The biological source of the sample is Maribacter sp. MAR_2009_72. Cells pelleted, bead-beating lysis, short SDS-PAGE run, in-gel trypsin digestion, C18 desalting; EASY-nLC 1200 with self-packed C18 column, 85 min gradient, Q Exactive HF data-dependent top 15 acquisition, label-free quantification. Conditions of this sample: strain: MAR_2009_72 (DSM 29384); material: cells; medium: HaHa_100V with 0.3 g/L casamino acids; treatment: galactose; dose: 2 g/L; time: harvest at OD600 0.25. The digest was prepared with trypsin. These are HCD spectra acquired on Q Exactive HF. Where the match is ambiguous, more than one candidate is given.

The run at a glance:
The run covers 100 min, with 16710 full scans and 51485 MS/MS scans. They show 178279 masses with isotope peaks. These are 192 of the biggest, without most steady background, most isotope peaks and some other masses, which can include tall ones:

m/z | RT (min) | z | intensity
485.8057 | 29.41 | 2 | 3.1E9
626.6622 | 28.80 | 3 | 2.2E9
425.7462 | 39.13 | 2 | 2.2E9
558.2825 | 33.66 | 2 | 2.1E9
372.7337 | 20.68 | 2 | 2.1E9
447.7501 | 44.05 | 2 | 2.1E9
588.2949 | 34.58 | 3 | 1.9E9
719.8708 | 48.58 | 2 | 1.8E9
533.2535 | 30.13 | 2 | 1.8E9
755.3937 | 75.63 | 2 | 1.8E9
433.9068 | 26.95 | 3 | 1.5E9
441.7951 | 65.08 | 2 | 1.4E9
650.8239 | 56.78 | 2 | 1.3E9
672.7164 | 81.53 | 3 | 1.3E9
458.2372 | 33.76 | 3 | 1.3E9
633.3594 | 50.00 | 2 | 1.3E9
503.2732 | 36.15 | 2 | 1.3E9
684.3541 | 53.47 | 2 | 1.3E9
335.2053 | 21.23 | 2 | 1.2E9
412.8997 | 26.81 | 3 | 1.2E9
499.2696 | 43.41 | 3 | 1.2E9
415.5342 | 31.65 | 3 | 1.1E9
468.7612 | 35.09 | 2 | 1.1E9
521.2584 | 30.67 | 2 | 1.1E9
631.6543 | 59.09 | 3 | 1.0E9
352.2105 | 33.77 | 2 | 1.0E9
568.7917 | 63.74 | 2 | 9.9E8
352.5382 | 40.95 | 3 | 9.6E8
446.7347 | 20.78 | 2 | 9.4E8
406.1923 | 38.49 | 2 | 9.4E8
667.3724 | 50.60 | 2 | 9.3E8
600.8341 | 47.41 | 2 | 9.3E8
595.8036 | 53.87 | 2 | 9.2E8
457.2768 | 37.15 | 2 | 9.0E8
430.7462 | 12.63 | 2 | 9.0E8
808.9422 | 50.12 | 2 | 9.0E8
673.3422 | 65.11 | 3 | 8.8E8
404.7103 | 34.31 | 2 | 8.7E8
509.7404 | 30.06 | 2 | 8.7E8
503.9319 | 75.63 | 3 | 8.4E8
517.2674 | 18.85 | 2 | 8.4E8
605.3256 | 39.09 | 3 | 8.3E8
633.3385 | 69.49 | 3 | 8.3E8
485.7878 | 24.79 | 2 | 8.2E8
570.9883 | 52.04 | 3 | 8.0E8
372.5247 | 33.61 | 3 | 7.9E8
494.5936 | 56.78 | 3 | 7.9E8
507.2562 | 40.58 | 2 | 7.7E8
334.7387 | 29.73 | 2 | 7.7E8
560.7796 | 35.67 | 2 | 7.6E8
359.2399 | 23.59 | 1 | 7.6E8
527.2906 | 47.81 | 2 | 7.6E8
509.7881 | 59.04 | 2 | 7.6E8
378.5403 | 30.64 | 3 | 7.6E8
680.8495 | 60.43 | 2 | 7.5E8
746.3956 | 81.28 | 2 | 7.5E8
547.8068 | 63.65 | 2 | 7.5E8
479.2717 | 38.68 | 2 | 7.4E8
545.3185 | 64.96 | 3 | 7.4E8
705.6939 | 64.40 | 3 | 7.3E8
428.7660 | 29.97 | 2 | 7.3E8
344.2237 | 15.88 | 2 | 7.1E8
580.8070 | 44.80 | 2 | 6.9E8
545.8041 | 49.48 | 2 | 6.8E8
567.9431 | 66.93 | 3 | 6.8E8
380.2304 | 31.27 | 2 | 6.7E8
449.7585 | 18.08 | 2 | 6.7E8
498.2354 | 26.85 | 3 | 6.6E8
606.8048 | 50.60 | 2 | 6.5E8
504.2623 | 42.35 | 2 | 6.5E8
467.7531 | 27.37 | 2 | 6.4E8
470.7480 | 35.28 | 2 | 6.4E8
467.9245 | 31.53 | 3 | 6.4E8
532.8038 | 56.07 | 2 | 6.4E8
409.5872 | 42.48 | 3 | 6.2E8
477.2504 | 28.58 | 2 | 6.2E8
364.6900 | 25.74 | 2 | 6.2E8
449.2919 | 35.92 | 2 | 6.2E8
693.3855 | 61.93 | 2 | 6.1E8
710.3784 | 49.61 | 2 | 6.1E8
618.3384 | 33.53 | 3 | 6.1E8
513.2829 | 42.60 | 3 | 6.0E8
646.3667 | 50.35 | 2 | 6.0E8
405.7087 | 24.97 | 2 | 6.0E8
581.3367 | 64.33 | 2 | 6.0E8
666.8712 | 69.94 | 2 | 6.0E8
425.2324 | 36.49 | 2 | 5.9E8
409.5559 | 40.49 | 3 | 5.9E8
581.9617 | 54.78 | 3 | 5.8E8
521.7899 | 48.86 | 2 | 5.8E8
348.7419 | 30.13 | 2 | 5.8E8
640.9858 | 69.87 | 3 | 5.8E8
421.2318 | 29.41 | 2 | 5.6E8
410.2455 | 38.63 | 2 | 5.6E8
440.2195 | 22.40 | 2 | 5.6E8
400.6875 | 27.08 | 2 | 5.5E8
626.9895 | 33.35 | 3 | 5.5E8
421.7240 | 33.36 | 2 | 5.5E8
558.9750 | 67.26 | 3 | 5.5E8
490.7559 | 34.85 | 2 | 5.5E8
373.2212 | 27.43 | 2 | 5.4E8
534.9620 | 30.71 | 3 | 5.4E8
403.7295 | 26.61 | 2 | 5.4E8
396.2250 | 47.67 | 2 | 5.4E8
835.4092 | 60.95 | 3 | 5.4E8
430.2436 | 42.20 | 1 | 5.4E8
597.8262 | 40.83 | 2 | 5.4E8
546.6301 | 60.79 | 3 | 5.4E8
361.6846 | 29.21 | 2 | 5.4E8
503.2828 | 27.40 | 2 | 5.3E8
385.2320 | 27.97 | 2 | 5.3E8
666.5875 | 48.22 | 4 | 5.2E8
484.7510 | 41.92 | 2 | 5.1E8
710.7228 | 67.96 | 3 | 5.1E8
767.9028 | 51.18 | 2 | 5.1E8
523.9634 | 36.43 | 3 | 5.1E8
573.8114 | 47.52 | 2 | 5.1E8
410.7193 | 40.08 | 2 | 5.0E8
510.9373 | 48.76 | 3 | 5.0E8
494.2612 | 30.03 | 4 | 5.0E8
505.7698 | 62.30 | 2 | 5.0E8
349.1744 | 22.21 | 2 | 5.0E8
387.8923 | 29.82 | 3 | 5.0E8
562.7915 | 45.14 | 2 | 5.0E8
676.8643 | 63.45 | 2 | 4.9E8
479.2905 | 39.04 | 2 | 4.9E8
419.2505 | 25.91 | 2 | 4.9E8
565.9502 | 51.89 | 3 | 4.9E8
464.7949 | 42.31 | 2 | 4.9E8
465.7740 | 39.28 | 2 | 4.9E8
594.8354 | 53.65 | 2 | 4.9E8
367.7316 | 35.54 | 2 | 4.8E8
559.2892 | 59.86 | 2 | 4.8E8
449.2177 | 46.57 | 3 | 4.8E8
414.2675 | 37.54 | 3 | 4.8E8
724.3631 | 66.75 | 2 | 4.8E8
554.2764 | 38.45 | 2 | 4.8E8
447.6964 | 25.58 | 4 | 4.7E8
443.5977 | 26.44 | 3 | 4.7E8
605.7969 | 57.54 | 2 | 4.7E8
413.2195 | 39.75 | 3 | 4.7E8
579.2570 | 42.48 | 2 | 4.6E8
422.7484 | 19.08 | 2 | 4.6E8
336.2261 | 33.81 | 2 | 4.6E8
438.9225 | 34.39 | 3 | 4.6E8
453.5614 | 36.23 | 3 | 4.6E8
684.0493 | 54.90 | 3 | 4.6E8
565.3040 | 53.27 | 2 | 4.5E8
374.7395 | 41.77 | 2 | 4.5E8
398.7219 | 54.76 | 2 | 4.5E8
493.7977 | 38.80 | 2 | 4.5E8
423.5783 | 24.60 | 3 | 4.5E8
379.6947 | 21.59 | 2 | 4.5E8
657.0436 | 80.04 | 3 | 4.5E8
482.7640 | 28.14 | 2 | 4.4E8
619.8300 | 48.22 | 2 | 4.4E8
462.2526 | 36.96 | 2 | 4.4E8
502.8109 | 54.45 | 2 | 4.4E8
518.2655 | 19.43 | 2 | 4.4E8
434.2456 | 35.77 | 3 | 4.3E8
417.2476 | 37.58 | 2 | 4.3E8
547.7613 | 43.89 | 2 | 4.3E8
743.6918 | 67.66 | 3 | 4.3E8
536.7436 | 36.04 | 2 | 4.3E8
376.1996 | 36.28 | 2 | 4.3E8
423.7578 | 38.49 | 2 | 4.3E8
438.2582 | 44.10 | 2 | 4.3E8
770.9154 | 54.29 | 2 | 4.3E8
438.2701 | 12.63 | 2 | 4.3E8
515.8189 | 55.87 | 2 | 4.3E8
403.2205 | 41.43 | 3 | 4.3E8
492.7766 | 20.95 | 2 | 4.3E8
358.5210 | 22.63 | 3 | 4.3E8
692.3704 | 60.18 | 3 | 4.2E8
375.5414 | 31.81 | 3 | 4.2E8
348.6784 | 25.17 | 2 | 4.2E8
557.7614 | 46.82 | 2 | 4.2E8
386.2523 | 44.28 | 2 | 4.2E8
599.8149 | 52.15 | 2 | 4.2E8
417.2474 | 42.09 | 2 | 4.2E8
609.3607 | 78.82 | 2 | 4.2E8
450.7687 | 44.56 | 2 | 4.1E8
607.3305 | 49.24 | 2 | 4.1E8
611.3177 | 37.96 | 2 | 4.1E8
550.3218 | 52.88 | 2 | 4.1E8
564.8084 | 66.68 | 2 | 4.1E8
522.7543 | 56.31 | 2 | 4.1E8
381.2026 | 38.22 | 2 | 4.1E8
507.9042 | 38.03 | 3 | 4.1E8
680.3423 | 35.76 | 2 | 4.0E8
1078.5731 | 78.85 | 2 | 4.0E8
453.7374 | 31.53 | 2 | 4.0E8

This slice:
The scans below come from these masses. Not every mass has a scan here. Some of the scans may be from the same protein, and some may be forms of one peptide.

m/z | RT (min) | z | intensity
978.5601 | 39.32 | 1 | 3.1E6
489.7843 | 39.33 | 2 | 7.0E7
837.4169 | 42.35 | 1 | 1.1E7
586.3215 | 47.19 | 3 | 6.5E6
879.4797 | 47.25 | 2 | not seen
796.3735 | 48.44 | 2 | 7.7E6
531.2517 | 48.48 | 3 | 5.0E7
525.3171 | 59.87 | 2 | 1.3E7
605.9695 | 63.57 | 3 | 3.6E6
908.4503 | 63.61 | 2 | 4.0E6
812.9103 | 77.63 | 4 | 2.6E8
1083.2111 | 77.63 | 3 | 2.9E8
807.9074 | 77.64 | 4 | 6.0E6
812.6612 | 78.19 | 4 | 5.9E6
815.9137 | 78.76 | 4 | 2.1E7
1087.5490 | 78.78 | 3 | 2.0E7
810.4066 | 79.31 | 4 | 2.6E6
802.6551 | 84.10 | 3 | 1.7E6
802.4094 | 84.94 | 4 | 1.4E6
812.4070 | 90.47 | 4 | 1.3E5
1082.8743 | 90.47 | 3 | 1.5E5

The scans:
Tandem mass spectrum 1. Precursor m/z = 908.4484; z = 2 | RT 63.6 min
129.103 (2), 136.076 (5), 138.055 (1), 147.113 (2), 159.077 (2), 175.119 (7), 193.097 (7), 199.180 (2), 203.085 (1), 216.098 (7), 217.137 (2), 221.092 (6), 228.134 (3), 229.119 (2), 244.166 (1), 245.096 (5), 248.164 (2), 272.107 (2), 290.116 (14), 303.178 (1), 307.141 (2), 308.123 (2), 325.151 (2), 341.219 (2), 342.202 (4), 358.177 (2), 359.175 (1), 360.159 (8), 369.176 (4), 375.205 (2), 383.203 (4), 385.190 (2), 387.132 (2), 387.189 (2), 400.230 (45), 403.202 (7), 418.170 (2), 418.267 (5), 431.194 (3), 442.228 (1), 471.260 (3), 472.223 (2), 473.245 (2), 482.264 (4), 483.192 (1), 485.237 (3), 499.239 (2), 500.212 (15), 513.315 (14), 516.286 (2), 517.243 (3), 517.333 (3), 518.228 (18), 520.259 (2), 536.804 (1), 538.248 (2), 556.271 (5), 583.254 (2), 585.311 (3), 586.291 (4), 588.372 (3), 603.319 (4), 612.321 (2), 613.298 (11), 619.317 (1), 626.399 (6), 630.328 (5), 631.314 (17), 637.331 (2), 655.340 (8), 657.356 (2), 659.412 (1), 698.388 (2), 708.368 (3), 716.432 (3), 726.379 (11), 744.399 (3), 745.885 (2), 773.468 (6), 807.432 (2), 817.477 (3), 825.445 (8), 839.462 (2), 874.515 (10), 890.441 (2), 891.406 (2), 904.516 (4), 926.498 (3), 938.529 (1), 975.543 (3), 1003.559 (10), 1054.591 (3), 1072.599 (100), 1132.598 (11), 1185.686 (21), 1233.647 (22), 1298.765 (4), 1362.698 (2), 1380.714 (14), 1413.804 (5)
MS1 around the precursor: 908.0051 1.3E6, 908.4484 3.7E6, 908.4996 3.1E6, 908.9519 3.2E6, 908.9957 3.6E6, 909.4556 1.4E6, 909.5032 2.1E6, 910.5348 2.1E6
Annotation:
- 175.12: y1 +R
- 303.18: y2 +Q
- 400.23: y3 +P
- 513.32: y4 +L
- 626.40: y5 +L
- 773.47: y6 +F
- 874.52: y7 +T
- 1003.56: y8 +E
- 1132.60: y9 +E
- 1233.65: y10 +T
- 1380.71: y11 +F
- 221.09: b2 +GY
- 308.12: b3 +S
- 583.25: b5 +QF
- 383.20: y3-NH3
- 1362.70: y11-H2O
- 745.89: y12-H2O 2+
- 203.09: b2-H2O
- 290.12: b3-H2O
- 418.17: b4-H2O
- 193.10: a2
- 136.08: immonium Y
Peptide call: GYSQFTEETFLLPQR (high)

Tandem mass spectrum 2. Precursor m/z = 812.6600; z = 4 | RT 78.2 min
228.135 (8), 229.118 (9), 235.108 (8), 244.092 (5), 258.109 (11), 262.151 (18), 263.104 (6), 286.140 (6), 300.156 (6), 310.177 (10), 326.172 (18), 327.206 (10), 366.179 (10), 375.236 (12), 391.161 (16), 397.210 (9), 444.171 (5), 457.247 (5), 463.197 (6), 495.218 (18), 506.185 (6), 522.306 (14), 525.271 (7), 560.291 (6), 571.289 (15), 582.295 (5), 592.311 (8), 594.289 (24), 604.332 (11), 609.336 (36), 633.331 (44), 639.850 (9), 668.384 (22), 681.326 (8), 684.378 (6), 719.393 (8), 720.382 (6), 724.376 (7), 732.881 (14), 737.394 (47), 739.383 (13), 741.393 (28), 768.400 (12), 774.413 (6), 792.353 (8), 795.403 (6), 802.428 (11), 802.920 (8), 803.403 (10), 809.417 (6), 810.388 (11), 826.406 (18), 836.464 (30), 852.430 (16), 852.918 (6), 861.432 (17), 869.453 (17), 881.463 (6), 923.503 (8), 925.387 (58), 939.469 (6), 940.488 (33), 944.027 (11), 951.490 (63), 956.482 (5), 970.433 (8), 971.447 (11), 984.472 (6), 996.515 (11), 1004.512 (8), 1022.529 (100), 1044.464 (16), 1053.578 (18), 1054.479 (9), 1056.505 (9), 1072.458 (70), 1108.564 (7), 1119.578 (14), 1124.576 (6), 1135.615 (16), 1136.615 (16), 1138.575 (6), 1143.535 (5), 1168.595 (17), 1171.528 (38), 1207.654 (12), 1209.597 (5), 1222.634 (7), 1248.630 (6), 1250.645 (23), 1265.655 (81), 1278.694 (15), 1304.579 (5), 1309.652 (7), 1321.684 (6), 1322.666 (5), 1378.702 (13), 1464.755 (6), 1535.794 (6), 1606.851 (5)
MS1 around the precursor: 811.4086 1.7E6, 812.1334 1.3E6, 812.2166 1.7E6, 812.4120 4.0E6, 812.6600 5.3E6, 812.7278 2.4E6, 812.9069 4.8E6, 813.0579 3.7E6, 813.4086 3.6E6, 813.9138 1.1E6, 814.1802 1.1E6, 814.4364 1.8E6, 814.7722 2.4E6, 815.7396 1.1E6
Annotation:
- 262.15: y2 +SR
- 375.24: y3 +L
- 522.31: y4 +F
- 609.34: y5 +S
- 737.39: y6 +Q
- 836.46: y7 +V
- 951.49: y8 +D
- 1022.53: y9 +A
- 1135.62: y10 +I
- 1250.65: y11 +D
- 1321.68: y12 +A
- 1378.70: y13 +G
- 327.21: b3 +VNL
- 668.38: b6 +ANR
- 923.50: b9 +PGT
- 1136.62: b11 +VN
- 1207.65: b12 +A
- 604.33: b12 2+
- 1278.69: b13 +A
- 639.85: b13 2+
- 1464.76: b15 +GE
- 732.88: b15 2+
- 1535.79: b16 +A
- 768.40: b16 2+
- 861.43: b18 2+ +AD
- 1056.51: b22 2+
- 592.31: y5-NH3
- 1004.51: y9-H2O
- 310.18: b3-NH3
- 724.38: b15-NH3 2+
- 795.40: b17-NH3 2+
- 852.43: b18-H2O 2+
- 852.92: b18-NH3 2+
- 228.14: internal-NL
- 229.12: internal-DI
- 235.11: internal-SF
- 244.09: internal-GAD
- 258.11: internal-AGE
- 263.10: internal-DF
- 286.14: internal-ADV
- 300.16: internal-ADI
- 391.16: internal-ADFG
Peptide call: VNLANRPGTVNAAGEAADFGADIADVQSFLSR picked at isotope +1 (high)

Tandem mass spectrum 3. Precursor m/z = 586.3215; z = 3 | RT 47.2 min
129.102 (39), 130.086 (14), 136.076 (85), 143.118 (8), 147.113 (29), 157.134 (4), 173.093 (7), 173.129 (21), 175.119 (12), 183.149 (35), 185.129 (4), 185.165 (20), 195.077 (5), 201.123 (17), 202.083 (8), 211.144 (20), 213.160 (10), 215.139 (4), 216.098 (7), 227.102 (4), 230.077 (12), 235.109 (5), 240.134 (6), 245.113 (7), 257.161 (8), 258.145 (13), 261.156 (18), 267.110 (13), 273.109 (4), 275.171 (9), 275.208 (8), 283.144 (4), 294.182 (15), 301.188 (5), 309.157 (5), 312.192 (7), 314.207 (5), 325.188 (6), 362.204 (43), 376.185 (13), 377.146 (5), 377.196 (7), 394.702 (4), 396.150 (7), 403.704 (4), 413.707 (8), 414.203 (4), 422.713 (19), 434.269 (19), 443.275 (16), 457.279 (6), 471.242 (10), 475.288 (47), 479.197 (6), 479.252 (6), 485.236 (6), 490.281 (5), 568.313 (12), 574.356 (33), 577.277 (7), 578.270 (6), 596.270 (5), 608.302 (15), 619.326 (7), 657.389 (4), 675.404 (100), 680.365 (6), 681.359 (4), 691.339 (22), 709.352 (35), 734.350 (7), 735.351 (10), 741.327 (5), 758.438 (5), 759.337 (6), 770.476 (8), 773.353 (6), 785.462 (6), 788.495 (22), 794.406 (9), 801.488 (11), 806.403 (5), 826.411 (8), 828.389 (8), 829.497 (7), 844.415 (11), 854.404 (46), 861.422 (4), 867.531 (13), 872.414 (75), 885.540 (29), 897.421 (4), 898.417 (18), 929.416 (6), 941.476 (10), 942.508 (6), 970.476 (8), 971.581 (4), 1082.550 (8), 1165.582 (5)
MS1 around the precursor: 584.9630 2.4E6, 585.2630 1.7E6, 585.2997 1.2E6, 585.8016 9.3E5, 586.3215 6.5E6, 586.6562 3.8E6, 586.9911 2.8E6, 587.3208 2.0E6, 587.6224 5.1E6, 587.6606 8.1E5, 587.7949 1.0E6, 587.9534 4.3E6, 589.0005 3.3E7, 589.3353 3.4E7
Annotation:
- 147.11: y1 +K
- 275.17: y2 +Q
- 362.20: y3 +S
- 475.29: y4 +L
- 574.36: y5 +V
- 675.40: y6 +T
- 788.50: y7 +L
- 885.54: y8 +P
- 443.28: y8 2+
- 213.16: b2 +LV
- 240.13: b4 2+ +EH
- 608.30: b5 +E
- 709.35: b6 +T
- 872.41: b7 +Y
- 485.24: b8 2+ +P
- 1082.55: b9 +L
- 129.10: y1-H2O
- 130.09: y1-NH3
- 257.16: y2-H2O
- 258.15: y2-NH3
- 173.09: y3-NH3 2+
- 457.28: y4-H2O
- 657.39: y6-H2O
- 770.48: y7-H2O
- 867.53: y8-H2O
- 434.27: y8-H2O 2+
- 691.34: b6-H2O
- 854.40: b7-H2O
- 1165.58: b10-H2O
- 185.17: a2
- 314.21: a3
- 681.36: a6
- 844.42: a7
- 173.13: internal-TV-CO
- 183.15: internal-PL-CO
- 201.12: internal-TV
- 211.14: internal-PL
- 215.14: internal-LT
- 216.10: internal-SQ
- 267.11: internal-EH
- 294.18: internal-PLT-H2O
- 312.19: internal-PLT
- 396.15: internal-EHE
- 136.08: immonium Y
Peptide call: LVEHETYPLTVLSQK (high)

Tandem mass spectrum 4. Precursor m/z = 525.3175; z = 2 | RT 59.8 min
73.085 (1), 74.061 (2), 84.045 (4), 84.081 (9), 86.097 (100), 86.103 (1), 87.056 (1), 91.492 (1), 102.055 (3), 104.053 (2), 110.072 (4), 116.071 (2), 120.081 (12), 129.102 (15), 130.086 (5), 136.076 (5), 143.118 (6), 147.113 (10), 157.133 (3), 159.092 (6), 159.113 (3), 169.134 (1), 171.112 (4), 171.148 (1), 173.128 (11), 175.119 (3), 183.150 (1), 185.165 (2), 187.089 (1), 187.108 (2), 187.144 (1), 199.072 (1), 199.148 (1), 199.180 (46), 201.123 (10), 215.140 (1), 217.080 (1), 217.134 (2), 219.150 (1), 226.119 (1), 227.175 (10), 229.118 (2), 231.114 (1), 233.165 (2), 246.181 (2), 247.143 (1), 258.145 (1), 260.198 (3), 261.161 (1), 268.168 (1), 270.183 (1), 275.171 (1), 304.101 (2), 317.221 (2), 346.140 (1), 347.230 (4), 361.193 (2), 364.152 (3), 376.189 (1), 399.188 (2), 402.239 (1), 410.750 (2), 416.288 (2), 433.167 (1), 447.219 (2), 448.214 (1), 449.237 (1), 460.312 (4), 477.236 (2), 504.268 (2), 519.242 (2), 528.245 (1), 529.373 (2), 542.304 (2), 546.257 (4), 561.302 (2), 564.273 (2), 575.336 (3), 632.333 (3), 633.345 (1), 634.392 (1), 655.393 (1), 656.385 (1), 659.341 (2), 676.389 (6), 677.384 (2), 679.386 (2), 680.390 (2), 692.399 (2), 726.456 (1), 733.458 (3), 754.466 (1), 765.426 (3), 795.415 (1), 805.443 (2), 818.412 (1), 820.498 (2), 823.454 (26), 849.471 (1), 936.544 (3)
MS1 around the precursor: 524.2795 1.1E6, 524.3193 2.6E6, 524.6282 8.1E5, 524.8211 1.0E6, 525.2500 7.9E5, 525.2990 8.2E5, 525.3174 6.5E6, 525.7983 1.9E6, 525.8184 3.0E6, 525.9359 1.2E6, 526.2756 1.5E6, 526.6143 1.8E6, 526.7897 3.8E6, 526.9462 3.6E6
Annotation:
- 147.11: y1 +K
- 260.20: y2 +I
- 347.23: y3 +S
- 460.31: y4 +L
- 575.34: y5 +D
- 676.39: y6 +T
- 823.45: y7 +F
- 936.54: y8 +I
- 227.18: b2 +II
- 129.10: y1-H2O
- 130.09: y1-NH3
- 805.44: y7-H2O
- 199.18: a2
- 173.13: internal-LS-CO
- 199.07: internal-TD-H2O
- 201.12: internal-LS
- 217.08: internal-TD
- 229.12: internal-DL
- 233.17: internal-IF-CO
- 261.16: internal-IF
- 346.14: internal-FTD-H2O
- 364.15: internal-FTD
- 477.24: internal-IFTD
- 74.06: immonium T
- 84.08: immonium K-NH3
- 86.10: immonium L/I
- 120.08: immonium F
Peptide call: IIFTDLSIK (high)

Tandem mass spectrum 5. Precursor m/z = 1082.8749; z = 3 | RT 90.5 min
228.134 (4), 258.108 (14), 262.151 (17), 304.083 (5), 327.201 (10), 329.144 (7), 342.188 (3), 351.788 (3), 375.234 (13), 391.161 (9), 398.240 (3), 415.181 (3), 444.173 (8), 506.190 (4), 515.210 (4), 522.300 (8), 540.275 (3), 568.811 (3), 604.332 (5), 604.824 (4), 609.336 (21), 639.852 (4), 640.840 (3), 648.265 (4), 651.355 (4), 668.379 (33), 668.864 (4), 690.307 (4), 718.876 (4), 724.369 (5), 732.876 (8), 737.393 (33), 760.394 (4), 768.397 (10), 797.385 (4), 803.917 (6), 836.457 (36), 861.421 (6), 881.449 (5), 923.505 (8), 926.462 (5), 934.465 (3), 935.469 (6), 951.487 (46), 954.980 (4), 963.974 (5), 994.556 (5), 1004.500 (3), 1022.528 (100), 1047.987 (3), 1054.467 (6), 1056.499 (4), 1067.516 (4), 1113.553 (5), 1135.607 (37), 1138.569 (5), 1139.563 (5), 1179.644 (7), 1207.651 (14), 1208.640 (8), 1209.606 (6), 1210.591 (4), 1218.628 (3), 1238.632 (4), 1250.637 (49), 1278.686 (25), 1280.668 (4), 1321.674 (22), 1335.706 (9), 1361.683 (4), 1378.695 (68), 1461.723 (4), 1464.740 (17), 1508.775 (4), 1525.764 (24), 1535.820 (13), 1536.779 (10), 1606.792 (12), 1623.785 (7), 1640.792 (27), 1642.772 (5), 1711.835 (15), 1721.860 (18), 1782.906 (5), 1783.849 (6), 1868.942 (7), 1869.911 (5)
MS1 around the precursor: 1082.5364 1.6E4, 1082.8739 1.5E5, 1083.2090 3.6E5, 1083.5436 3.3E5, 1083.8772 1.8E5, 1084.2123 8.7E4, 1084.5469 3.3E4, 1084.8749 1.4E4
Annotation:
- 262.15: y2 +SR
- 375.23: y3 +L
- 522.30: y4 +F
- 609.34: y5 +S
- 737.39: y6 +Q
- 836.46: y7 +V
- 951.49: y8 +D
- 1022.53: y9 +A
- 1135.61: y10 +I
- 1250.64: y11 +D
- 1321.67: y12 +A
- 1378.70: y13 +G
- 1525.76: y14 +F
- 1640.79: y15 +D
- 1711.84: y16 +A
- 327.20: b3 +VNL
- 398.24: b4 +A
- 668.38: b6 +NR
- 923.51: b9 +PGT
- 568.81: b11 2+ +VN
- 1207.65: b12 +A
- 604.33: b12 2+
- 1278.69: b13 +A
- 639.85: b13 2+
- 1335.71: b14 +G
- 1464.74: b15 +E
- 732.88: b15 2+
- 768.40: b16 2+ +A
- 803.92: b17 2+ +A
- 1721.86: b18 +D
- 861.42: b18 2+
- 1868.94: b19 +F
- 1056.50: b22 2+ +GAD
- 1536.78: b31 2+
- 934.47: y8-NH3
- 1004.50: y9-H2O
- 1361.68: y13-NH3
- 1623.79: y15-NH3
- 651.36: b6-NH3
- 724.37: b15-NH3 2+
- 926.46: b19-NH3 2+
- 1047.99: b22-NH3 2+
- 1139.56: b24-H2O 2+
- 228.13: internal-NL
- 258.11: internal-AGE
- 329.14: internal-AAGE
- 342.19: internal-ANR
- 391.16: internal-ADFG
- 415.18: internal-DIAD
- 540.28: internal-PGTVNA
Peptide call: VNLANRPGTVNAAGEAADFGADIADVQSFLSR (high)

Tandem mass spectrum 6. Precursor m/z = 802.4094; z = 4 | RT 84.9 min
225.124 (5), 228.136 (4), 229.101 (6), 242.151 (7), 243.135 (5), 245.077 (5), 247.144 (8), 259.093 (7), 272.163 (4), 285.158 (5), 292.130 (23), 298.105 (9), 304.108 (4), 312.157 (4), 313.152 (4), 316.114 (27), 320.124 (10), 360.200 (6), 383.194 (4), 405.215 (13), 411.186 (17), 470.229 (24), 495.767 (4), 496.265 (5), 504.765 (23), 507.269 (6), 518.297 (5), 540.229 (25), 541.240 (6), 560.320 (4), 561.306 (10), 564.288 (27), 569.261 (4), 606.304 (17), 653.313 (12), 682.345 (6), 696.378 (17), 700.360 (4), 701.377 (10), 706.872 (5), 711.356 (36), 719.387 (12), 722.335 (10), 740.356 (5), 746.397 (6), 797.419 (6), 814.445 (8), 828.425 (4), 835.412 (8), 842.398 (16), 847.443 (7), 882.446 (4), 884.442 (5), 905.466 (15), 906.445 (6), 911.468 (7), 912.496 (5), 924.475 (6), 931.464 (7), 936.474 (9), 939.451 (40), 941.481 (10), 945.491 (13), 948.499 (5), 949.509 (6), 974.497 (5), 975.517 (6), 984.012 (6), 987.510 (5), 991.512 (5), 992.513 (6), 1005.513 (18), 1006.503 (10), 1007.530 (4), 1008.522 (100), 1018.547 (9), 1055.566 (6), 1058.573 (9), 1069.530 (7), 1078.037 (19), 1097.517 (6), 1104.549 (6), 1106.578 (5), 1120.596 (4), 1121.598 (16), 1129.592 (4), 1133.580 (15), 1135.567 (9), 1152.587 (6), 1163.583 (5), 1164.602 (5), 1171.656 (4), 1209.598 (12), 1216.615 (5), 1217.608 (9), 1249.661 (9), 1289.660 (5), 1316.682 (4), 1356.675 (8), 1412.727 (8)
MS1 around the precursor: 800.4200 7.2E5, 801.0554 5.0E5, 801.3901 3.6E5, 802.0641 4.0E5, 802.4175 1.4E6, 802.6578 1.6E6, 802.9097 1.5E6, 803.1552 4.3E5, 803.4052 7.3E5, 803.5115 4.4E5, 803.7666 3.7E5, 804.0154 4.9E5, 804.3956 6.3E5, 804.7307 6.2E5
Annotation:
- 360.20: y4
- 507.27: y5 +F
- 564.29: y6 +G
- 711.36: y7 +F
- 842.40: y8 +M
- 939.45: y9 +P
- 470.23: y9 2+
- 814.45: b7
- 945.49: b8 +M
- 1058.57: b9 +I
- 1171.66: b10 +L
- 984.01: b18 2+
- 1078.04: b20 2+ +MG
- 285.16: b5-NH3 2+
- 797.42: b7-NH3
- 1069.53: b20-NH3 2+
- 272.16: internal-LTG
Peptide call: KLSWADLMILTGNVAHESMGLPMFGFAGGR (fairly high)

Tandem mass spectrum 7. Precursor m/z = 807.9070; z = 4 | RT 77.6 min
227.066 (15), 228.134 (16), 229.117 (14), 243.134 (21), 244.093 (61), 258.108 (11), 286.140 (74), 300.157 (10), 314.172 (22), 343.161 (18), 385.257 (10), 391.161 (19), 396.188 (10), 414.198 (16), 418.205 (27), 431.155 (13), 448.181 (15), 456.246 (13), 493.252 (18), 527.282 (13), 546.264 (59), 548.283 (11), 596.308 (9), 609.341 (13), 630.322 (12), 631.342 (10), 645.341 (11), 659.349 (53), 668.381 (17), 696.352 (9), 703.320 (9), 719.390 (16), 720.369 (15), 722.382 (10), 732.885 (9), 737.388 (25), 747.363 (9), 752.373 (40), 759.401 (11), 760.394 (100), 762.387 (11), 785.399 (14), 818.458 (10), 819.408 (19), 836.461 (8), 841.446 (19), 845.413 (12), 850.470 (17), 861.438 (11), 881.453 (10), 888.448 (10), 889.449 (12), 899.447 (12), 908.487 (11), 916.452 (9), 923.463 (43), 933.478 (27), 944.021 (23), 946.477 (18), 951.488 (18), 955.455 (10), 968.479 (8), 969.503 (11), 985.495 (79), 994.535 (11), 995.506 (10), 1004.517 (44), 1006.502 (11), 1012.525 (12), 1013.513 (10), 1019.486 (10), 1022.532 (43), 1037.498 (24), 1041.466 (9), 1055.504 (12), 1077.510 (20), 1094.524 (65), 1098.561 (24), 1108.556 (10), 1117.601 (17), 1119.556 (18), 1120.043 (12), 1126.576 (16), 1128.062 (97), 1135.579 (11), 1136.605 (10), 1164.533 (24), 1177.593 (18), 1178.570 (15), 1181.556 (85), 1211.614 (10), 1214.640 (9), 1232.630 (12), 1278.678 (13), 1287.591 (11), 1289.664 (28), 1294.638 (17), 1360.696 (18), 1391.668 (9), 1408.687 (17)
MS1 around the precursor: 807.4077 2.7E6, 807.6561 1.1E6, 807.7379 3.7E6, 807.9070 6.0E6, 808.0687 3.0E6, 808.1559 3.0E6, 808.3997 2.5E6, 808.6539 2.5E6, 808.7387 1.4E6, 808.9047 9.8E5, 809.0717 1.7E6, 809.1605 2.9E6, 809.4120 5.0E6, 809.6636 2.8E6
Annotation: none
Peptide call: no confident match

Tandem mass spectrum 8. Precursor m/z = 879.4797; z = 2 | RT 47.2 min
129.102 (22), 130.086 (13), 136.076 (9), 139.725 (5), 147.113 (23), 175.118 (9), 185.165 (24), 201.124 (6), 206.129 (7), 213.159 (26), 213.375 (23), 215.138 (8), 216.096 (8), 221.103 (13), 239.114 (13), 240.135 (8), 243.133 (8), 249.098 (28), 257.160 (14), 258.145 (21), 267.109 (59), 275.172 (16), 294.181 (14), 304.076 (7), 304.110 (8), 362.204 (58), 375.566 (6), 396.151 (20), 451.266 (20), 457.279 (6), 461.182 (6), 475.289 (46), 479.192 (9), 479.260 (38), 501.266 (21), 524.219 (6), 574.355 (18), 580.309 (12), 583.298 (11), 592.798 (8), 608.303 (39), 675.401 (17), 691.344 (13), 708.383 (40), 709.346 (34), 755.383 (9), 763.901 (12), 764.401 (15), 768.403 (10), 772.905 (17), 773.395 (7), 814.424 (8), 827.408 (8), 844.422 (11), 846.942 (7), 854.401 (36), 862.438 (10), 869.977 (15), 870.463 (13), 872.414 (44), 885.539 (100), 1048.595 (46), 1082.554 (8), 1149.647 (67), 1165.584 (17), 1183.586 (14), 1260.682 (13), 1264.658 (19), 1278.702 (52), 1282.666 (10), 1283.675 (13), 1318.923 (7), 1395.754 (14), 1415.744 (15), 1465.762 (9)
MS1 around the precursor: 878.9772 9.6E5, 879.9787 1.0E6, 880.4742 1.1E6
Annotation:
- 147.11: y1 +K
- 275.17: y2 +Q
- 362.20: y3 +S
- 475.29: y4 +L
- 574.36: y5 +V
- 675.40: y6 +T
- 885.54: y8 +PL
- 1048.60: y9 +Y
- 1149.65: y10 +T
- 1278.70: y11 +E
- 1415.74: y12 +H
- 708.38: y12 2+
- 772.91: y13 2+ +E
- 213.16: b2 +LV
- 479.26: b4 +EH
- 608.30: b5 +E
- 709.35: b6 +T
- 872.41: b7 +Y
- 1082.55: b9 +PL
- 1183.59: b10 +T
- 1282.67: b11 +V
- 1395.75: b12 +L
- 129.10: y1-H2O
- 130.09: y1-NH3
- 257.16: y2-H2O
- 258.15: y2-NH3
- 457.28: y4-H2O
- 1260.68: y11-H2O
- 763.90: y13-H2O 2+
- 764.40: y13-NH3 2+
- 691.34: b6-H2O
- 854.40: b7-H2O
- 1165.58: b10-H2O
- 583.30: b10-H2O 2+
- 1264.66: b11-H2O
- 185.17: a2
- 451.27: a4
- 580.31: a5
- 844.42: a7
- 869.98: prec-H2O 2+
- 870.46: prec-NH3 2+
- 201.12: internal-TV
- 215.14: internal-LT
- 216.10: internal-SQ
- 239.11: internal-EH-CO
- 249.10: internal-EH-H2O
- 267.11: internal-EH
- 396.15: internal-EHE
- 136.08: immonium Y
- 1283.68: b11 M+1
Peptide call: LVEHETYPLTVLSQK picked at isotope +1 (high)

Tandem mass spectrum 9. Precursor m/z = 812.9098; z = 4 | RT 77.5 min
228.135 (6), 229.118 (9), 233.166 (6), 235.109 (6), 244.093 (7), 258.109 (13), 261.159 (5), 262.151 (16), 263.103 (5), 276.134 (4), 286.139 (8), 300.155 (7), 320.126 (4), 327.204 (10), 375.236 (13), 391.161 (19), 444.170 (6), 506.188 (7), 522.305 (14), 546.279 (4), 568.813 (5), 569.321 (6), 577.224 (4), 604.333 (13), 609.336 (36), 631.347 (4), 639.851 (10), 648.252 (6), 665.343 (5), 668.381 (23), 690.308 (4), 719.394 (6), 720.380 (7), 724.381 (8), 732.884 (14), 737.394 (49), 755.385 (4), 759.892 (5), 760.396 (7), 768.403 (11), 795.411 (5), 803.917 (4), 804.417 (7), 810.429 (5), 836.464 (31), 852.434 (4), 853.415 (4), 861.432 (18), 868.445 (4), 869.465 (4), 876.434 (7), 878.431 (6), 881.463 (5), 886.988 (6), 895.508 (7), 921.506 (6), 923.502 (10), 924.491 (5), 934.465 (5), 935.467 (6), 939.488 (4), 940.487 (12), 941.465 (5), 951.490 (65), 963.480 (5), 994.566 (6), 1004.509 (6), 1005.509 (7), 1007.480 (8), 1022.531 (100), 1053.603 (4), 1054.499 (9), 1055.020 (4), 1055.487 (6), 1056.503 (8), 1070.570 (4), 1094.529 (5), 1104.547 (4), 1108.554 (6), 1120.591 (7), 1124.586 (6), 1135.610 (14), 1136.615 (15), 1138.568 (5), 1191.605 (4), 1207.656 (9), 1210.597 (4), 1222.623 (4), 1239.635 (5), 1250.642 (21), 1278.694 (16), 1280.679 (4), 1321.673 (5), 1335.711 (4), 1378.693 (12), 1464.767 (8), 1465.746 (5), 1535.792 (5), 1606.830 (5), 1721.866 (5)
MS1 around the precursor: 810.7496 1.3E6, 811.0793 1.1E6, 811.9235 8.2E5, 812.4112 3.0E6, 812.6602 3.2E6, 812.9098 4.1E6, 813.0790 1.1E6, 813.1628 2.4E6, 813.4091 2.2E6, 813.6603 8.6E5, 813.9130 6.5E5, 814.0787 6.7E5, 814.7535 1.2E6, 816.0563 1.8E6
Annotation:
- 262.15: y2 +SR
- 375.24: y3 +L
- 522.31: y4 +F
- 609.34: y5 +S
- 737.39: y6 +Q
- 836.46: y7 +V
- 951.49: y8 +D
- 1022.53: y9 +A
- 1135.61: y10 +I
- 1250.64: y11 +D
- 1321.67: y12 +A
- 1378.69: y13 +G
- 327.20: b3 +VNL
- 668.38: b6 +ANR
- 923.50: b9 +PGT
- 1136.62: b11 +VN
- 568.81: b11 2+
- 1207.66: b12 +A
- 604.33: b12 2+
- 1278.69: b13 +A
- 639.85: b13 2+
- 1335.71: b14 +G
- 1464.77: b15 +E
- 732.88: b15 2+
- 1535.79: b16 +A
- 768.40: b16 2+
- 1606.83: b17 +A
- 803.92: b17 2+
- 1721.87: b18 +D
- 861.43: b18 2+
- 963.48: b20 2+ +FG
- 1056.50: b22 2+ +AD
- 719.39: y6-H2O
- 934.47: y8-NH3
- 1004.51: y9-H2O
- 1005.51: y9-NH3
- 759.89: b16-NH3 2+
- 795.41: b17-NH3 2+
- 852.43: b18-H2O 2+
- 1104.55: b23-NH3 2+
- 895.51: a9
- 228.14: internal-NL
- 229.12: internal-DI
- 233.17: internal-FL-CO
- 235.11: internal-SF
- 244.09: internal-GAD
- 258.11: internal-AGE
- 261.16: internal-FL
- 263.10: internal-DF
- 276.13: internal-FGA
- 286.14: internal-ADV
- 300.16: internal-ADI
- 320.13: internal-DFG
- 391.16: internal-ADFG
- 760.40: b16-NH3 2+ M+1
- 804.42: b17 2+ M+1
- 935.47: y8-NH3 M+1
Peptide call: VNLANRPGTVNAAGEAADFGADIADVQSFLSR picked at isotope +2 (high)

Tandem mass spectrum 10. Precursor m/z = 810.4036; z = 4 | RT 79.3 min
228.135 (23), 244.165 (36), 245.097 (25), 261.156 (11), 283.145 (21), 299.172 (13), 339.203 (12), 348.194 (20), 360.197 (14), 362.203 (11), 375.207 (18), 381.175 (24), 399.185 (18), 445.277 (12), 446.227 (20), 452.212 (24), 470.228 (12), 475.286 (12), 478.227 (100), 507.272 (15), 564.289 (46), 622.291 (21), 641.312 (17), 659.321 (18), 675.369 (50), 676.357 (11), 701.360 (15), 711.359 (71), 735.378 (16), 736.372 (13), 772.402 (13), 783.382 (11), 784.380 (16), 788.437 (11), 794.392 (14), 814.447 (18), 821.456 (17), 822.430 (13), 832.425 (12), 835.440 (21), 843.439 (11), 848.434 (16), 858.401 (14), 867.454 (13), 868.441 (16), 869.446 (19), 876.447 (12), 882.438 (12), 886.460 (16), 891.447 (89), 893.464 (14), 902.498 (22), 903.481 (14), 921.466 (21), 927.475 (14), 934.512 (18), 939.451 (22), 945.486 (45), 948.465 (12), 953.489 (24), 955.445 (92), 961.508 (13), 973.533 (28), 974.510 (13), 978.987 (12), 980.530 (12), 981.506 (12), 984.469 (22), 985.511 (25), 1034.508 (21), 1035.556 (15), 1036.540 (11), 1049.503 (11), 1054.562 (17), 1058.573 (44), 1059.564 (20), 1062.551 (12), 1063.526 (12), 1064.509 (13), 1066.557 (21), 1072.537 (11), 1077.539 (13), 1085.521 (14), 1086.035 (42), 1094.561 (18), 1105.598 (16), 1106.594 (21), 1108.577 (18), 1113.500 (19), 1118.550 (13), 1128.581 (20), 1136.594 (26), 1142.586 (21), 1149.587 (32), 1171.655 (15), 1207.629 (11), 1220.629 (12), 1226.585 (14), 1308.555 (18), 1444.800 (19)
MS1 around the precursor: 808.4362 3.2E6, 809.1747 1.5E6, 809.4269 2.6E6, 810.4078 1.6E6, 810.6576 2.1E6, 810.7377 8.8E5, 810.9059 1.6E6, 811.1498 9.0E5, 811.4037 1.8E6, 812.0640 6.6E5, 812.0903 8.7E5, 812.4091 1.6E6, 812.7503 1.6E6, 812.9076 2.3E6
Against scan 6, this peptide measures about 31.98 Da heavier. Recurring here: scan 6's b7, b8, b9, b10, y4, y5, y6 and y7.
Annotation:
- 360.20: y4
- 507.27: y5 +F
- 564.29: y6 +G
- 711.36: y7 +F
- 858.40: y8 +M[Oxidation]
- 955.45: y9 +P
- 478.23: y9 2+
- 701.36: b6
- 814.45: b7 +L
- 945.49: b8 +M
- 1058.57: b9 +I
- 1171.66: b10 +L
- 1086.04: b20 2+
- 1142.59: b21 2+ +L
- 794.39: y8-CH4SO
- 891.45: y9-CH4SO
- 446.23: y9-CH4SO 2+
- 927.48: b8-H2O
- 867.45: b16-NH3 2+
Peptide call: KLSWADLMILTGNVAHESM[Oxidation]GLPM[Oxidation]FGFAGGR (fairly high)

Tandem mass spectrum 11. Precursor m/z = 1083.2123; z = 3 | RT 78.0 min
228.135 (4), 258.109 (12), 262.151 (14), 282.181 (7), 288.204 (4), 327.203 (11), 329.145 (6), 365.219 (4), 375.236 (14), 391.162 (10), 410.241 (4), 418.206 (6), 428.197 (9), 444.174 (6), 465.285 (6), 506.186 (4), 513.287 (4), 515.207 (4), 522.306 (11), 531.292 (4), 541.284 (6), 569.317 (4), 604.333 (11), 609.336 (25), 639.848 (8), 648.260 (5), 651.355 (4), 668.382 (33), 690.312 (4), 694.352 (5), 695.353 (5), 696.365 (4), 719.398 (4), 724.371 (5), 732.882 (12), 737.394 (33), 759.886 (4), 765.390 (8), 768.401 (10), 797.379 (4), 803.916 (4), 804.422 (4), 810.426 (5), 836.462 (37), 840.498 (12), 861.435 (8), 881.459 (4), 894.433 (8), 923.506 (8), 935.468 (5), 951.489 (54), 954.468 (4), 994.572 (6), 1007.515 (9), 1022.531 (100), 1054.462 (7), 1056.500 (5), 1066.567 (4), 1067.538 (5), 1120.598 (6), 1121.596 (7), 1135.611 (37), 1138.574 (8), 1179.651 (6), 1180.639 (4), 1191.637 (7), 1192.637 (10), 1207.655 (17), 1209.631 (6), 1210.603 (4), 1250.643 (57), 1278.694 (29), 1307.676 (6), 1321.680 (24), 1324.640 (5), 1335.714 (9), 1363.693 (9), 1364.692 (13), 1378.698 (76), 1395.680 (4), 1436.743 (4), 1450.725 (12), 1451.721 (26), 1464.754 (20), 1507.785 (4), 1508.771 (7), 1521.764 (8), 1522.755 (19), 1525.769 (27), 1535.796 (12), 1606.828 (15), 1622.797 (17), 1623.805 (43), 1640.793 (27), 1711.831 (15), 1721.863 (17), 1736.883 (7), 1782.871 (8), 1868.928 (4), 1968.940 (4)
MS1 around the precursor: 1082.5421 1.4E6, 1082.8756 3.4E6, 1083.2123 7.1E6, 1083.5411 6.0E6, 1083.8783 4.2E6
Annotation:
- 262.15: y2 +SR
- 375.24: y3 +L
- 522.31: y4 +F
- 609.34: y5 +S
- 737.39: y6 +Q
- 836.46: y7 +V
- 951.49: y8 +D
- 1022.53: y9 +A
- 1135.61: y10 +I
- 1250.64: y11 +D
- 1321.68: y12 +A
- 1378.70: y13 +G
- 1525.77: y14 +F
- 1640.79: y15 +D
- 1711.83: y16 +A
- 1782.87: y17 +A
- 1968.94: y19 +GE
- 327.20: b3 +VNL
- 668.38: b6 +ANR
- 923.51: b9 +PGT
- 1207.66: b12 +VNA
- 604.33: b12 2+
- 1278.69: b13 +A
- 639.85: b13 2+
- 1335.71: b14 +G
- 1464.75: b15 +E
- 732.88: b15 2+
- 1535.80: b16 +A
- 768.40: b16 2+
- 1606.83: b17 +A
- 803.92: b17 2+
- 1721.86: b18 +D
- 861.44: b18 2+
- 1868.93: b19 +F
- 1056.50: b22 2+ +GAD
- 1622.80: y15-H2O
- 1451.72: y29-H2O 2+
- 651.36: b6-NH3
- 724.37: b15-NH3 2+
- 759.89: b16-NH3 2+
- 954.47: b20-H2O 2+
- 1623.81: prec 2+
- 228.14: internal-NL
- 258.11: internal-AGE
- 329.15: internal-AAGE
- 391.16: internal-ADFG
- 804.42: b17 2+ M+1
Peptide call: VNLANRPGTVNAAGEAADFGADIADVQSFLSR picked at isotope +1 (high)

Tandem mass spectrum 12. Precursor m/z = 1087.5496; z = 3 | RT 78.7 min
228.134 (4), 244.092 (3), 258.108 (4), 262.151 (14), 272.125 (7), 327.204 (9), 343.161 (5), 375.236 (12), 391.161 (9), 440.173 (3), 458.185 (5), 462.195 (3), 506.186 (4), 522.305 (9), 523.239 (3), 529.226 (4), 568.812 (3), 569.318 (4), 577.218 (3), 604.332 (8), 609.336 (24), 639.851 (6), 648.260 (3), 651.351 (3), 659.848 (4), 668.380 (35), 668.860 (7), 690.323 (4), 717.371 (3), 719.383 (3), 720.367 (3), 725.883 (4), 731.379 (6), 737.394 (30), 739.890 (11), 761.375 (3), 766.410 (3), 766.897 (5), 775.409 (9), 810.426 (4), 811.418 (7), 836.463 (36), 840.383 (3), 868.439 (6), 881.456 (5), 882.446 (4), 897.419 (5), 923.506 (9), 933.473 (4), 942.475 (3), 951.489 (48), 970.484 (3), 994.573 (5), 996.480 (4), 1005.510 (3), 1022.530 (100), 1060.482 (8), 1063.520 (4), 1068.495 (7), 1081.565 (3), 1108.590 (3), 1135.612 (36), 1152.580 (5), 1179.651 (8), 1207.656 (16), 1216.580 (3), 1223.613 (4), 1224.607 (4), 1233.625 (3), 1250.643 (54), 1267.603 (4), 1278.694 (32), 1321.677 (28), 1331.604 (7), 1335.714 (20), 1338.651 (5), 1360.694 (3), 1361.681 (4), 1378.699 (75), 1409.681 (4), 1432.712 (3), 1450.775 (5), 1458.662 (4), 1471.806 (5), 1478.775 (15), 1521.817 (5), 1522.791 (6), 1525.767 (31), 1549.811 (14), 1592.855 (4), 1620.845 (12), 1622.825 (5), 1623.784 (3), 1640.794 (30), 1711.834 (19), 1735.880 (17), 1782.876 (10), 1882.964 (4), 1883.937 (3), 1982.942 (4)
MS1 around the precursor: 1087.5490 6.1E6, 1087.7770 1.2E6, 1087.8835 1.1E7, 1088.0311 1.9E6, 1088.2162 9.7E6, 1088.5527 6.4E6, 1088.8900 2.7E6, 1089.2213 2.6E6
Relative to scan 5, this peptide measures about 14.02 Da heavier. Shared peaks include scan 5's y9, y10, y11, y12, y13, y14, y15 and y16. Shifted by that mass, divided by the ion's charge: scan 5's b15 to 1478.78, b15 2+ to 739.89, b16 2+ to 775.41, b18 to 1735.88, b18 2+ to 868.44.
Annotation:
- 262.15: y2 +SR
- 375.24: y3 +L
- 522.31: y4 +F
- 609.34: y5 +S
- 737.39: y6 +Q
- 836.46: y7 +V
- 951.49: y8 +D
- 1022.53: y9 +A
- 1135.61: y10 +I
- 1250.64: y11 +D
- 1321.68: y12 +A
- 1378.70: y13 +G
- 1525.77: y14 +F
- 1640.79: y15 +D
- 1711.83: y16 +A
- 1782.88: y17 +A
- 1982.94: y19 +GE[Methyl]
- 327.20: b3 +VNL
- 668.38: b6 +ANR
- 923.51: b9 +PGT
- 568.81: b11 2+ +VN
- 1207.66: b12 +A
- 604.33: b12 2+
- 1278.69: b13 +A
- 639.85: b13 2+
- 1335.71: b14 +G
- 1478.78: b15 +E[Methyl]
- 739.89: b15 2+
- 1549.81: b16 +A
- 775.41: b16 2+
- 1620.85: b17 +A
- 1735.88: b18 +D
- 868.44: b18 2+
- 970.48: b20 2+ +FG
- 1063.52: b22 2+ +AD
- 719.38: y6-H2O
- 720.37: y6-NH3
- 933.47: y8-H2O
- 1005.51: y9-NH3
- 1360.69: y13-H2O
- 1361.68: y13-NH3
- 659.85: b14-NH3 2+
- 731.38: b15-NH3 2+
- 766.41: b16-H2O 2+
- 766.90: b16-NH3 2+
- 1450.78: a15
- 1521.82: a16
- 1592.86: a17
- 228.13: internal-NL
- 244.09: internal-GAD
- 258.11: internal-AAD
- 272.13: internal-AGE[Methyl]
- 343.16: internal-DVQ
- 391.16: internal-ADFG
- 569.32: b11 2+ M+1
Peptide call: VNLANRPGTVNAAGE[Methyl]AADFGADIADVQSFLSR (fairly high)

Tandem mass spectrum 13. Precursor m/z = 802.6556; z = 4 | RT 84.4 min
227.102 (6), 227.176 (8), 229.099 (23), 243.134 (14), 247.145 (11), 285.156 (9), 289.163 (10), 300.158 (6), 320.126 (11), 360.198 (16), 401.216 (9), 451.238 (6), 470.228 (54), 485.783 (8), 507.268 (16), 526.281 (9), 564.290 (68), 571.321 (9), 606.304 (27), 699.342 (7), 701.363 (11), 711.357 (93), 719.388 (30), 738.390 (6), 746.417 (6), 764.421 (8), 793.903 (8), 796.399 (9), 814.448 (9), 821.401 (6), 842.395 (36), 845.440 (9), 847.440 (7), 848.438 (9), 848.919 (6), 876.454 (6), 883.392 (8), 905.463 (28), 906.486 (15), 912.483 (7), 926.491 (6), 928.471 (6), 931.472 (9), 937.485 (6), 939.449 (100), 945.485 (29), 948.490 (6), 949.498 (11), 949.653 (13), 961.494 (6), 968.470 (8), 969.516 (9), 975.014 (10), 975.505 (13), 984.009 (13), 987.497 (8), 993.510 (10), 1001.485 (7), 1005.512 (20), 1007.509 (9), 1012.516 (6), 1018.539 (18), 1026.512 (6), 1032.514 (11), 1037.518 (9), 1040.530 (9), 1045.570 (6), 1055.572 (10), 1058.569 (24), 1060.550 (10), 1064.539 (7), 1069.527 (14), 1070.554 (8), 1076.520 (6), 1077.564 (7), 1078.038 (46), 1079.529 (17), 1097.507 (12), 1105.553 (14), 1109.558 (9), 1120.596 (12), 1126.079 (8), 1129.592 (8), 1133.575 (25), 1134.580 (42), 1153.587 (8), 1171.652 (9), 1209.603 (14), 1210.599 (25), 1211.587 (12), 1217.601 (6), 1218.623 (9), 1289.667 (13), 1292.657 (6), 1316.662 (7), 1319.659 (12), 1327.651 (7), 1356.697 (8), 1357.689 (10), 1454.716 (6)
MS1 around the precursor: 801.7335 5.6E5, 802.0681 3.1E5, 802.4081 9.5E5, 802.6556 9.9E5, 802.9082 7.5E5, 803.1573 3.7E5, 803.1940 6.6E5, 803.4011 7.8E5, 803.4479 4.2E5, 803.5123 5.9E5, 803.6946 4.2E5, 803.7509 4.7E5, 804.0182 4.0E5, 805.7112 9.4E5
Annotation:
- 289.16: y3 +GGR
- 360.20: y4 +A
- 507.27: y5 +F
- 564.29: y6 +G
- 711.36: y7 +F
- 842.40: y8 +M
- 939.45: y9 +P
- 470.23: y9 2+
- 1109.56: y11 +GL
- 701.36: b6
- 814.45: b7 +L
- 945.49: b8 +M
- 1058.57: b9 +I
- 1171.65: b10 +L
- 984.01: b18 2+
- 1078.04: b20 2+ +MG
- 1134.58: b21 2+ +L
- 285.16: b5-NH3 2+
- 928.47: b8-NH3
- 975.01: b18-H2O 2+
- 975.51: b18-NH3 2+
- 1040.53: b19-H2O 2+
- 1069.53: b20-NH3 2+
- 1126.08: b21-NH3 2+
- 227.18: internal-IL
- 229.10: internal-PM
- 300.16: internal-ADL
Peptide call: KLSWADLMILTGNVAHESMGLPMFGFAGGR picked at isotope +1 (high)

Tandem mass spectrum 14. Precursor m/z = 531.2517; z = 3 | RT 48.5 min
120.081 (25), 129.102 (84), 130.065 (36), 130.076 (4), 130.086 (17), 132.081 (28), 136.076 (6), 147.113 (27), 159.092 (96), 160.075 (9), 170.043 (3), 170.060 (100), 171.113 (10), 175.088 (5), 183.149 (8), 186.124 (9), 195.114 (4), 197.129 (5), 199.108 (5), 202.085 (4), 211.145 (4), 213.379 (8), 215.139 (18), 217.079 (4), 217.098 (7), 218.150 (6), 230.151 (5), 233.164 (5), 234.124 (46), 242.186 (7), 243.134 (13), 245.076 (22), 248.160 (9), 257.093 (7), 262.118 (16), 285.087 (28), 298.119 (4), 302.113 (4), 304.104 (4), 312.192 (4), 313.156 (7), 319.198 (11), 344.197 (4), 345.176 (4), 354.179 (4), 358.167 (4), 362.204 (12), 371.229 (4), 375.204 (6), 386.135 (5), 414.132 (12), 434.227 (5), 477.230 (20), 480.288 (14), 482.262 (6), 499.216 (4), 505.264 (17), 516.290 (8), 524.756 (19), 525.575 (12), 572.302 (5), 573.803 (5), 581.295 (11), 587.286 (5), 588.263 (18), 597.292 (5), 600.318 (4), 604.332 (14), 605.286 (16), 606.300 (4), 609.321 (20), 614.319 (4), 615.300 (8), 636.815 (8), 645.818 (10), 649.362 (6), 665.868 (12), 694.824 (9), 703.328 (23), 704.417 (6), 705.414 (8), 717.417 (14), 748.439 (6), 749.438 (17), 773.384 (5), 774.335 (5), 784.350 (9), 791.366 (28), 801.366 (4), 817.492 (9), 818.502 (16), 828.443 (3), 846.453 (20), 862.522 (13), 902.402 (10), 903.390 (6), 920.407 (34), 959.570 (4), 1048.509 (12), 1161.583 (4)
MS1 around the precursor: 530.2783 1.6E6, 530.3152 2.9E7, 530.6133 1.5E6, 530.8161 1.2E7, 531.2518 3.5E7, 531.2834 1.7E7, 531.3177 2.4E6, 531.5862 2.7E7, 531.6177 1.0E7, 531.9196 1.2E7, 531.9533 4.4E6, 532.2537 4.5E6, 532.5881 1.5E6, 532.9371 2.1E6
Annotation:
- 147.11: y1 +K
- 248.16: y2 +T
- 362.20: y3 +N
- 477.23: y4 +D
- 605.29: y5 +Q
- 791.37: y6 +W
- 920.41: y7 +E
- 1048.51: y8 +K
- 524.76: y8 2+
- 1161.58: y9 +L
- 581.30: y9 2+
- 645.82: y10 2+ +E
- 703.33: y11 2+ +D
- 302.11: b2 +WD
- 801.37: b6
- 129.10: y1-H2O
- 130.09: y1-NH3
- 230.15: y2-H2O
- 344.20: y3-H2O
- 345.18: y3-NH3
- 587.29: y5-H2O
- 588.26: y5-NH3
- 774.34: y6-NH3
- 902.40: y7-H2O
- 903.39: y7-NH3
- 572.30: y9-H2O 2+
- 636.82: y10-H2O 2+
- 694.82: y11-NH3 2+
- 784.35: b6-NH3
- 773.38: a6
- 525.58: prec-NH3 3+
- 371.23: internal-ELK
- 159.09: immonium W
Peptide call: WDELKEWQDNTK (high)

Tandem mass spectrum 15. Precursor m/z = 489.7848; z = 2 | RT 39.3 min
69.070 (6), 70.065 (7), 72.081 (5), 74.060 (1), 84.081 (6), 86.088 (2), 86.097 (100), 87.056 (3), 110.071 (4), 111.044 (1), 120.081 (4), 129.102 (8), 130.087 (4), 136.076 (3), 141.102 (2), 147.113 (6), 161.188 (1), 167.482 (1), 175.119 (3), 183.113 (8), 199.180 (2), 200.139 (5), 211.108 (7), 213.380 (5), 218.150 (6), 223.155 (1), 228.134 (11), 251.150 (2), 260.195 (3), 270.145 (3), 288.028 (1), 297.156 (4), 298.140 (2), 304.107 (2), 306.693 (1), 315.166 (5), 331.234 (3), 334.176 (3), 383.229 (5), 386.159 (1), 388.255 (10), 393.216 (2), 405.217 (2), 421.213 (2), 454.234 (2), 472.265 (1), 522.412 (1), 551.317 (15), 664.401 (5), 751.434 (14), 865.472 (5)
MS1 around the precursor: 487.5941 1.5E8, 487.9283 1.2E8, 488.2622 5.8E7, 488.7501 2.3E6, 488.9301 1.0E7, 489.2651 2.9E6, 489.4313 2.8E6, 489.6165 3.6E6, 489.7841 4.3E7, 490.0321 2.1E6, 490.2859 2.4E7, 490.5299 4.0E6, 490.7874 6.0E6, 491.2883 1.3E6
Annotation:
- 147.11: y1 +K
- 218.15: y2 +A
- 331.23: y3 +L
- 388.26: y4 +G
- 551.32: y5 +Y
- 664.40: y6 +L
- 751.43: y7 +S
- 865.47: y8 +N
- 228.13: b2 +IN
- 315.17: b3 +S
- 129.10: y1-H2O
- 130.09: y1-NH3
- 211.11: b2-NH3
- 297.16: b3-H2O
- 298.14: b3-NH3
- 200.14: a2
- 334.18: internal-LYG
- 84.08: immonium K-NH3
- 86.10: immonium L/I
- 87.06: immonium N
- 136.08: immonium Y
Peptide call: INSLYGLAK (high)

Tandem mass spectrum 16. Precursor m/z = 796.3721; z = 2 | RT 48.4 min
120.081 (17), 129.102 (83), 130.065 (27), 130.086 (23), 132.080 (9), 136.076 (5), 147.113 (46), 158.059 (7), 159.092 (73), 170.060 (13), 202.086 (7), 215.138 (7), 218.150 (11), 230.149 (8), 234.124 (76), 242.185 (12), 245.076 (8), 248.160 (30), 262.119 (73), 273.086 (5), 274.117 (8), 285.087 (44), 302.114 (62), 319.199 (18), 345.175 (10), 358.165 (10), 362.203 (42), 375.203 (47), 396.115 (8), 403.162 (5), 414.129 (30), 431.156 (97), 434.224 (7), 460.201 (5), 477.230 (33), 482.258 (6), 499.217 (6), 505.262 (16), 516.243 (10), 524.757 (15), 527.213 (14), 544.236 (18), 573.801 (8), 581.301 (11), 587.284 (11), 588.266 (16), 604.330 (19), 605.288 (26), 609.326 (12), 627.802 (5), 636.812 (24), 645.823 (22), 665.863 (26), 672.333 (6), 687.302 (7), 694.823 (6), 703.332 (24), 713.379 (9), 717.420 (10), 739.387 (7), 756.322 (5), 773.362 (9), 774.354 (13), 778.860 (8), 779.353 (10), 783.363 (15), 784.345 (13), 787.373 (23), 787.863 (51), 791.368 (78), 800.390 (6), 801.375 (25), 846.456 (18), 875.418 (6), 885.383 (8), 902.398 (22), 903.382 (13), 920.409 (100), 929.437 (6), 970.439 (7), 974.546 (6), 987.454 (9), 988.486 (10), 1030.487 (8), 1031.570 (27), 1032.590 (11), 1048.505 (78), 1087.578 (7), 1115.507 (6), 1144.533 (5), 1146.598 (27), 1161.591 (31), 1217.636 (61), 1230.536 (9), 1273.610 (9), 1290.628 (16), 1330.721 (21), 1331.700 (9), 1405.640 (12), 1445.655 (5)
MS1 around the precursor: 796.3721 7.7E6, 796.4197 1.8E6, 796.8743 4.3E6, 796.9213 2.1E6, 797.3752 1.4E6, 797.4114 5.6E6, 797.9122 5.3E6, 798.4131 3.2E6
The same neutral mass as scan 14, at another charge and at about the same time. Recurring here: that scan's y6, y7, y8, y8 2+, y9, y9 2+, y10 2+ and y11 2+.
Annotation:
- 147.11: y1 +K
- 248.16: y2 +T
- 362.20: y3 +N
- 477.23: y4 +D
- 605.29: y5 +Q
- 791.37: y6 +W
- 920.41: y7 +E
- 1048.51: y8 +K
- 524.76: y8 2+
- 1161.59: y9 +L
- 581.30: y9 2+
- 1290.63: y10 +E
- 645.82: y10 2+
- 1405.64: y11 +D
- 703.33: y11 2+
- 302.11: b2 +WD
- 431.16: b3 +E
- 544.24: b4 +L
- 672.33: b5 +K
- 801.38: b6 +E
- 987.45: b7 +W
- 1115.51: b8 +Q
- 1230.54: b9 +D
- 129.10: y1-H2O
- 130.09: y1-NH3
- 230.15: y2-H2O
- 345.18: y3-NH3
- 460.20: y4-NH3
- 587.28: y5-H2O
- 588.27: y5-NH3
- 773.36: y6-H2O
- 902.40: y7-H2O
- 903.38: y7-NH3
- 1030.49: y8-H2O
- 516.24: y8-NH3 2+
- 1273.61: y10-NH3
- 636.81: y10-H2O 2+
- 694.82: y11-NH3 2+
- 783.36: b6-H2O
- 784.35: b6-NH3
- 970.44: b7-NH3
- 274.12: a2
- 403.16: a3
- 787.37: prec-H2O 2+
- 787.86: prec-NH3 2+
- 242.19: internal-LK
- 245.08: internal-DE
- 159.09: immonium W
Peptide call: WDELKEWQDNTK (high)

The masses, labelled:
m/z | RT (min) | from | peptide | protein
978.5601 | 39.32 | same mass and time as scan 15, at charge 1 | INSLYGLAK | -
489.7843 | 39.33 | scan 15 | INSLYGLAK | -
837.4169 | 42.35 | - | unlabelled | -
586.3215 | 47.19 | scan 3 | LVEHETYPLTVLSQK | -
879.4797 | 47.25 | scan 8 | LVEHETYPLTVLSQK picked at isotope +1 | -
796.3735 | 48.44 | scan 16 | WDELKEWQDNTK | -
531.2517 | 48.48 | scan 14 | WDELKEWQDNTK | -
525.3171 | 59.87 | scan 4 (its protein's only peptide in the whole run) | IIFTDLSIK | DNA polymerase-3 subunit delta (A0ABY0UXC0) (rests on one peptide)
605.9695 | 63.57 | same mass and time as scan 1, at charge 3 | GYSQFTEETFLLPQR | -
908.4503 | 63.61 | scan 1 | GYSQFTEETFLLPQR | -
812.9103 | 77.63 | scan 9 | VNLANRPGTVNAAGEAADFGADIADVQSFLSR picked at isotope +2 | -
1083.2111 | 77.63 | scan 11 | VNLANRPGTVNAAGEAADFGADIADVQSFLSR picked at isotope +1 | -
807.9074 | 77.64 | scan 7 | unlabelled | -
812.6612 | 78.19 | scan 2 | VNLANRPGTVNAAGEAADFGADIADVQSFLSR picked at isotope +1 | -
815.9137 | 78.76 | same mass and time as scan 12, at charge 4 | VNLANRPGTVNAAGE[Methyl]AADFGADIADVQSFLSR | -
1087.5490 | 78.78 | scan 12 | VNLANRPGTVNAAGE[Methyl]AADFGADIADVQSFLSR | -
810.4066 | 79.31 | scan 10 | KLSWADLMILTGNVAHESM[Oxidation]GLPM[Oxidation]FGFAGGR | -
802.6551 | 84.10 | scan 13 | KLSWADLMILTGNVAHESMGLPMFGFAGGR picked at isotope +1 | -
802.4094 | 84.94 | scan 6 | KLSWADLMILTGNVAHESMGLPMFGFAGGR | -
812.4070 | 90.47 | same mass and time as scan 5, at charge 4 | VNLANRPGTVNAAGEAADFGADIADVQSFLSR | -
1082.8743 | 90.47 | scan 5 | VNLANRPGTVNAAGEAADFGADIADVQSFLSR | -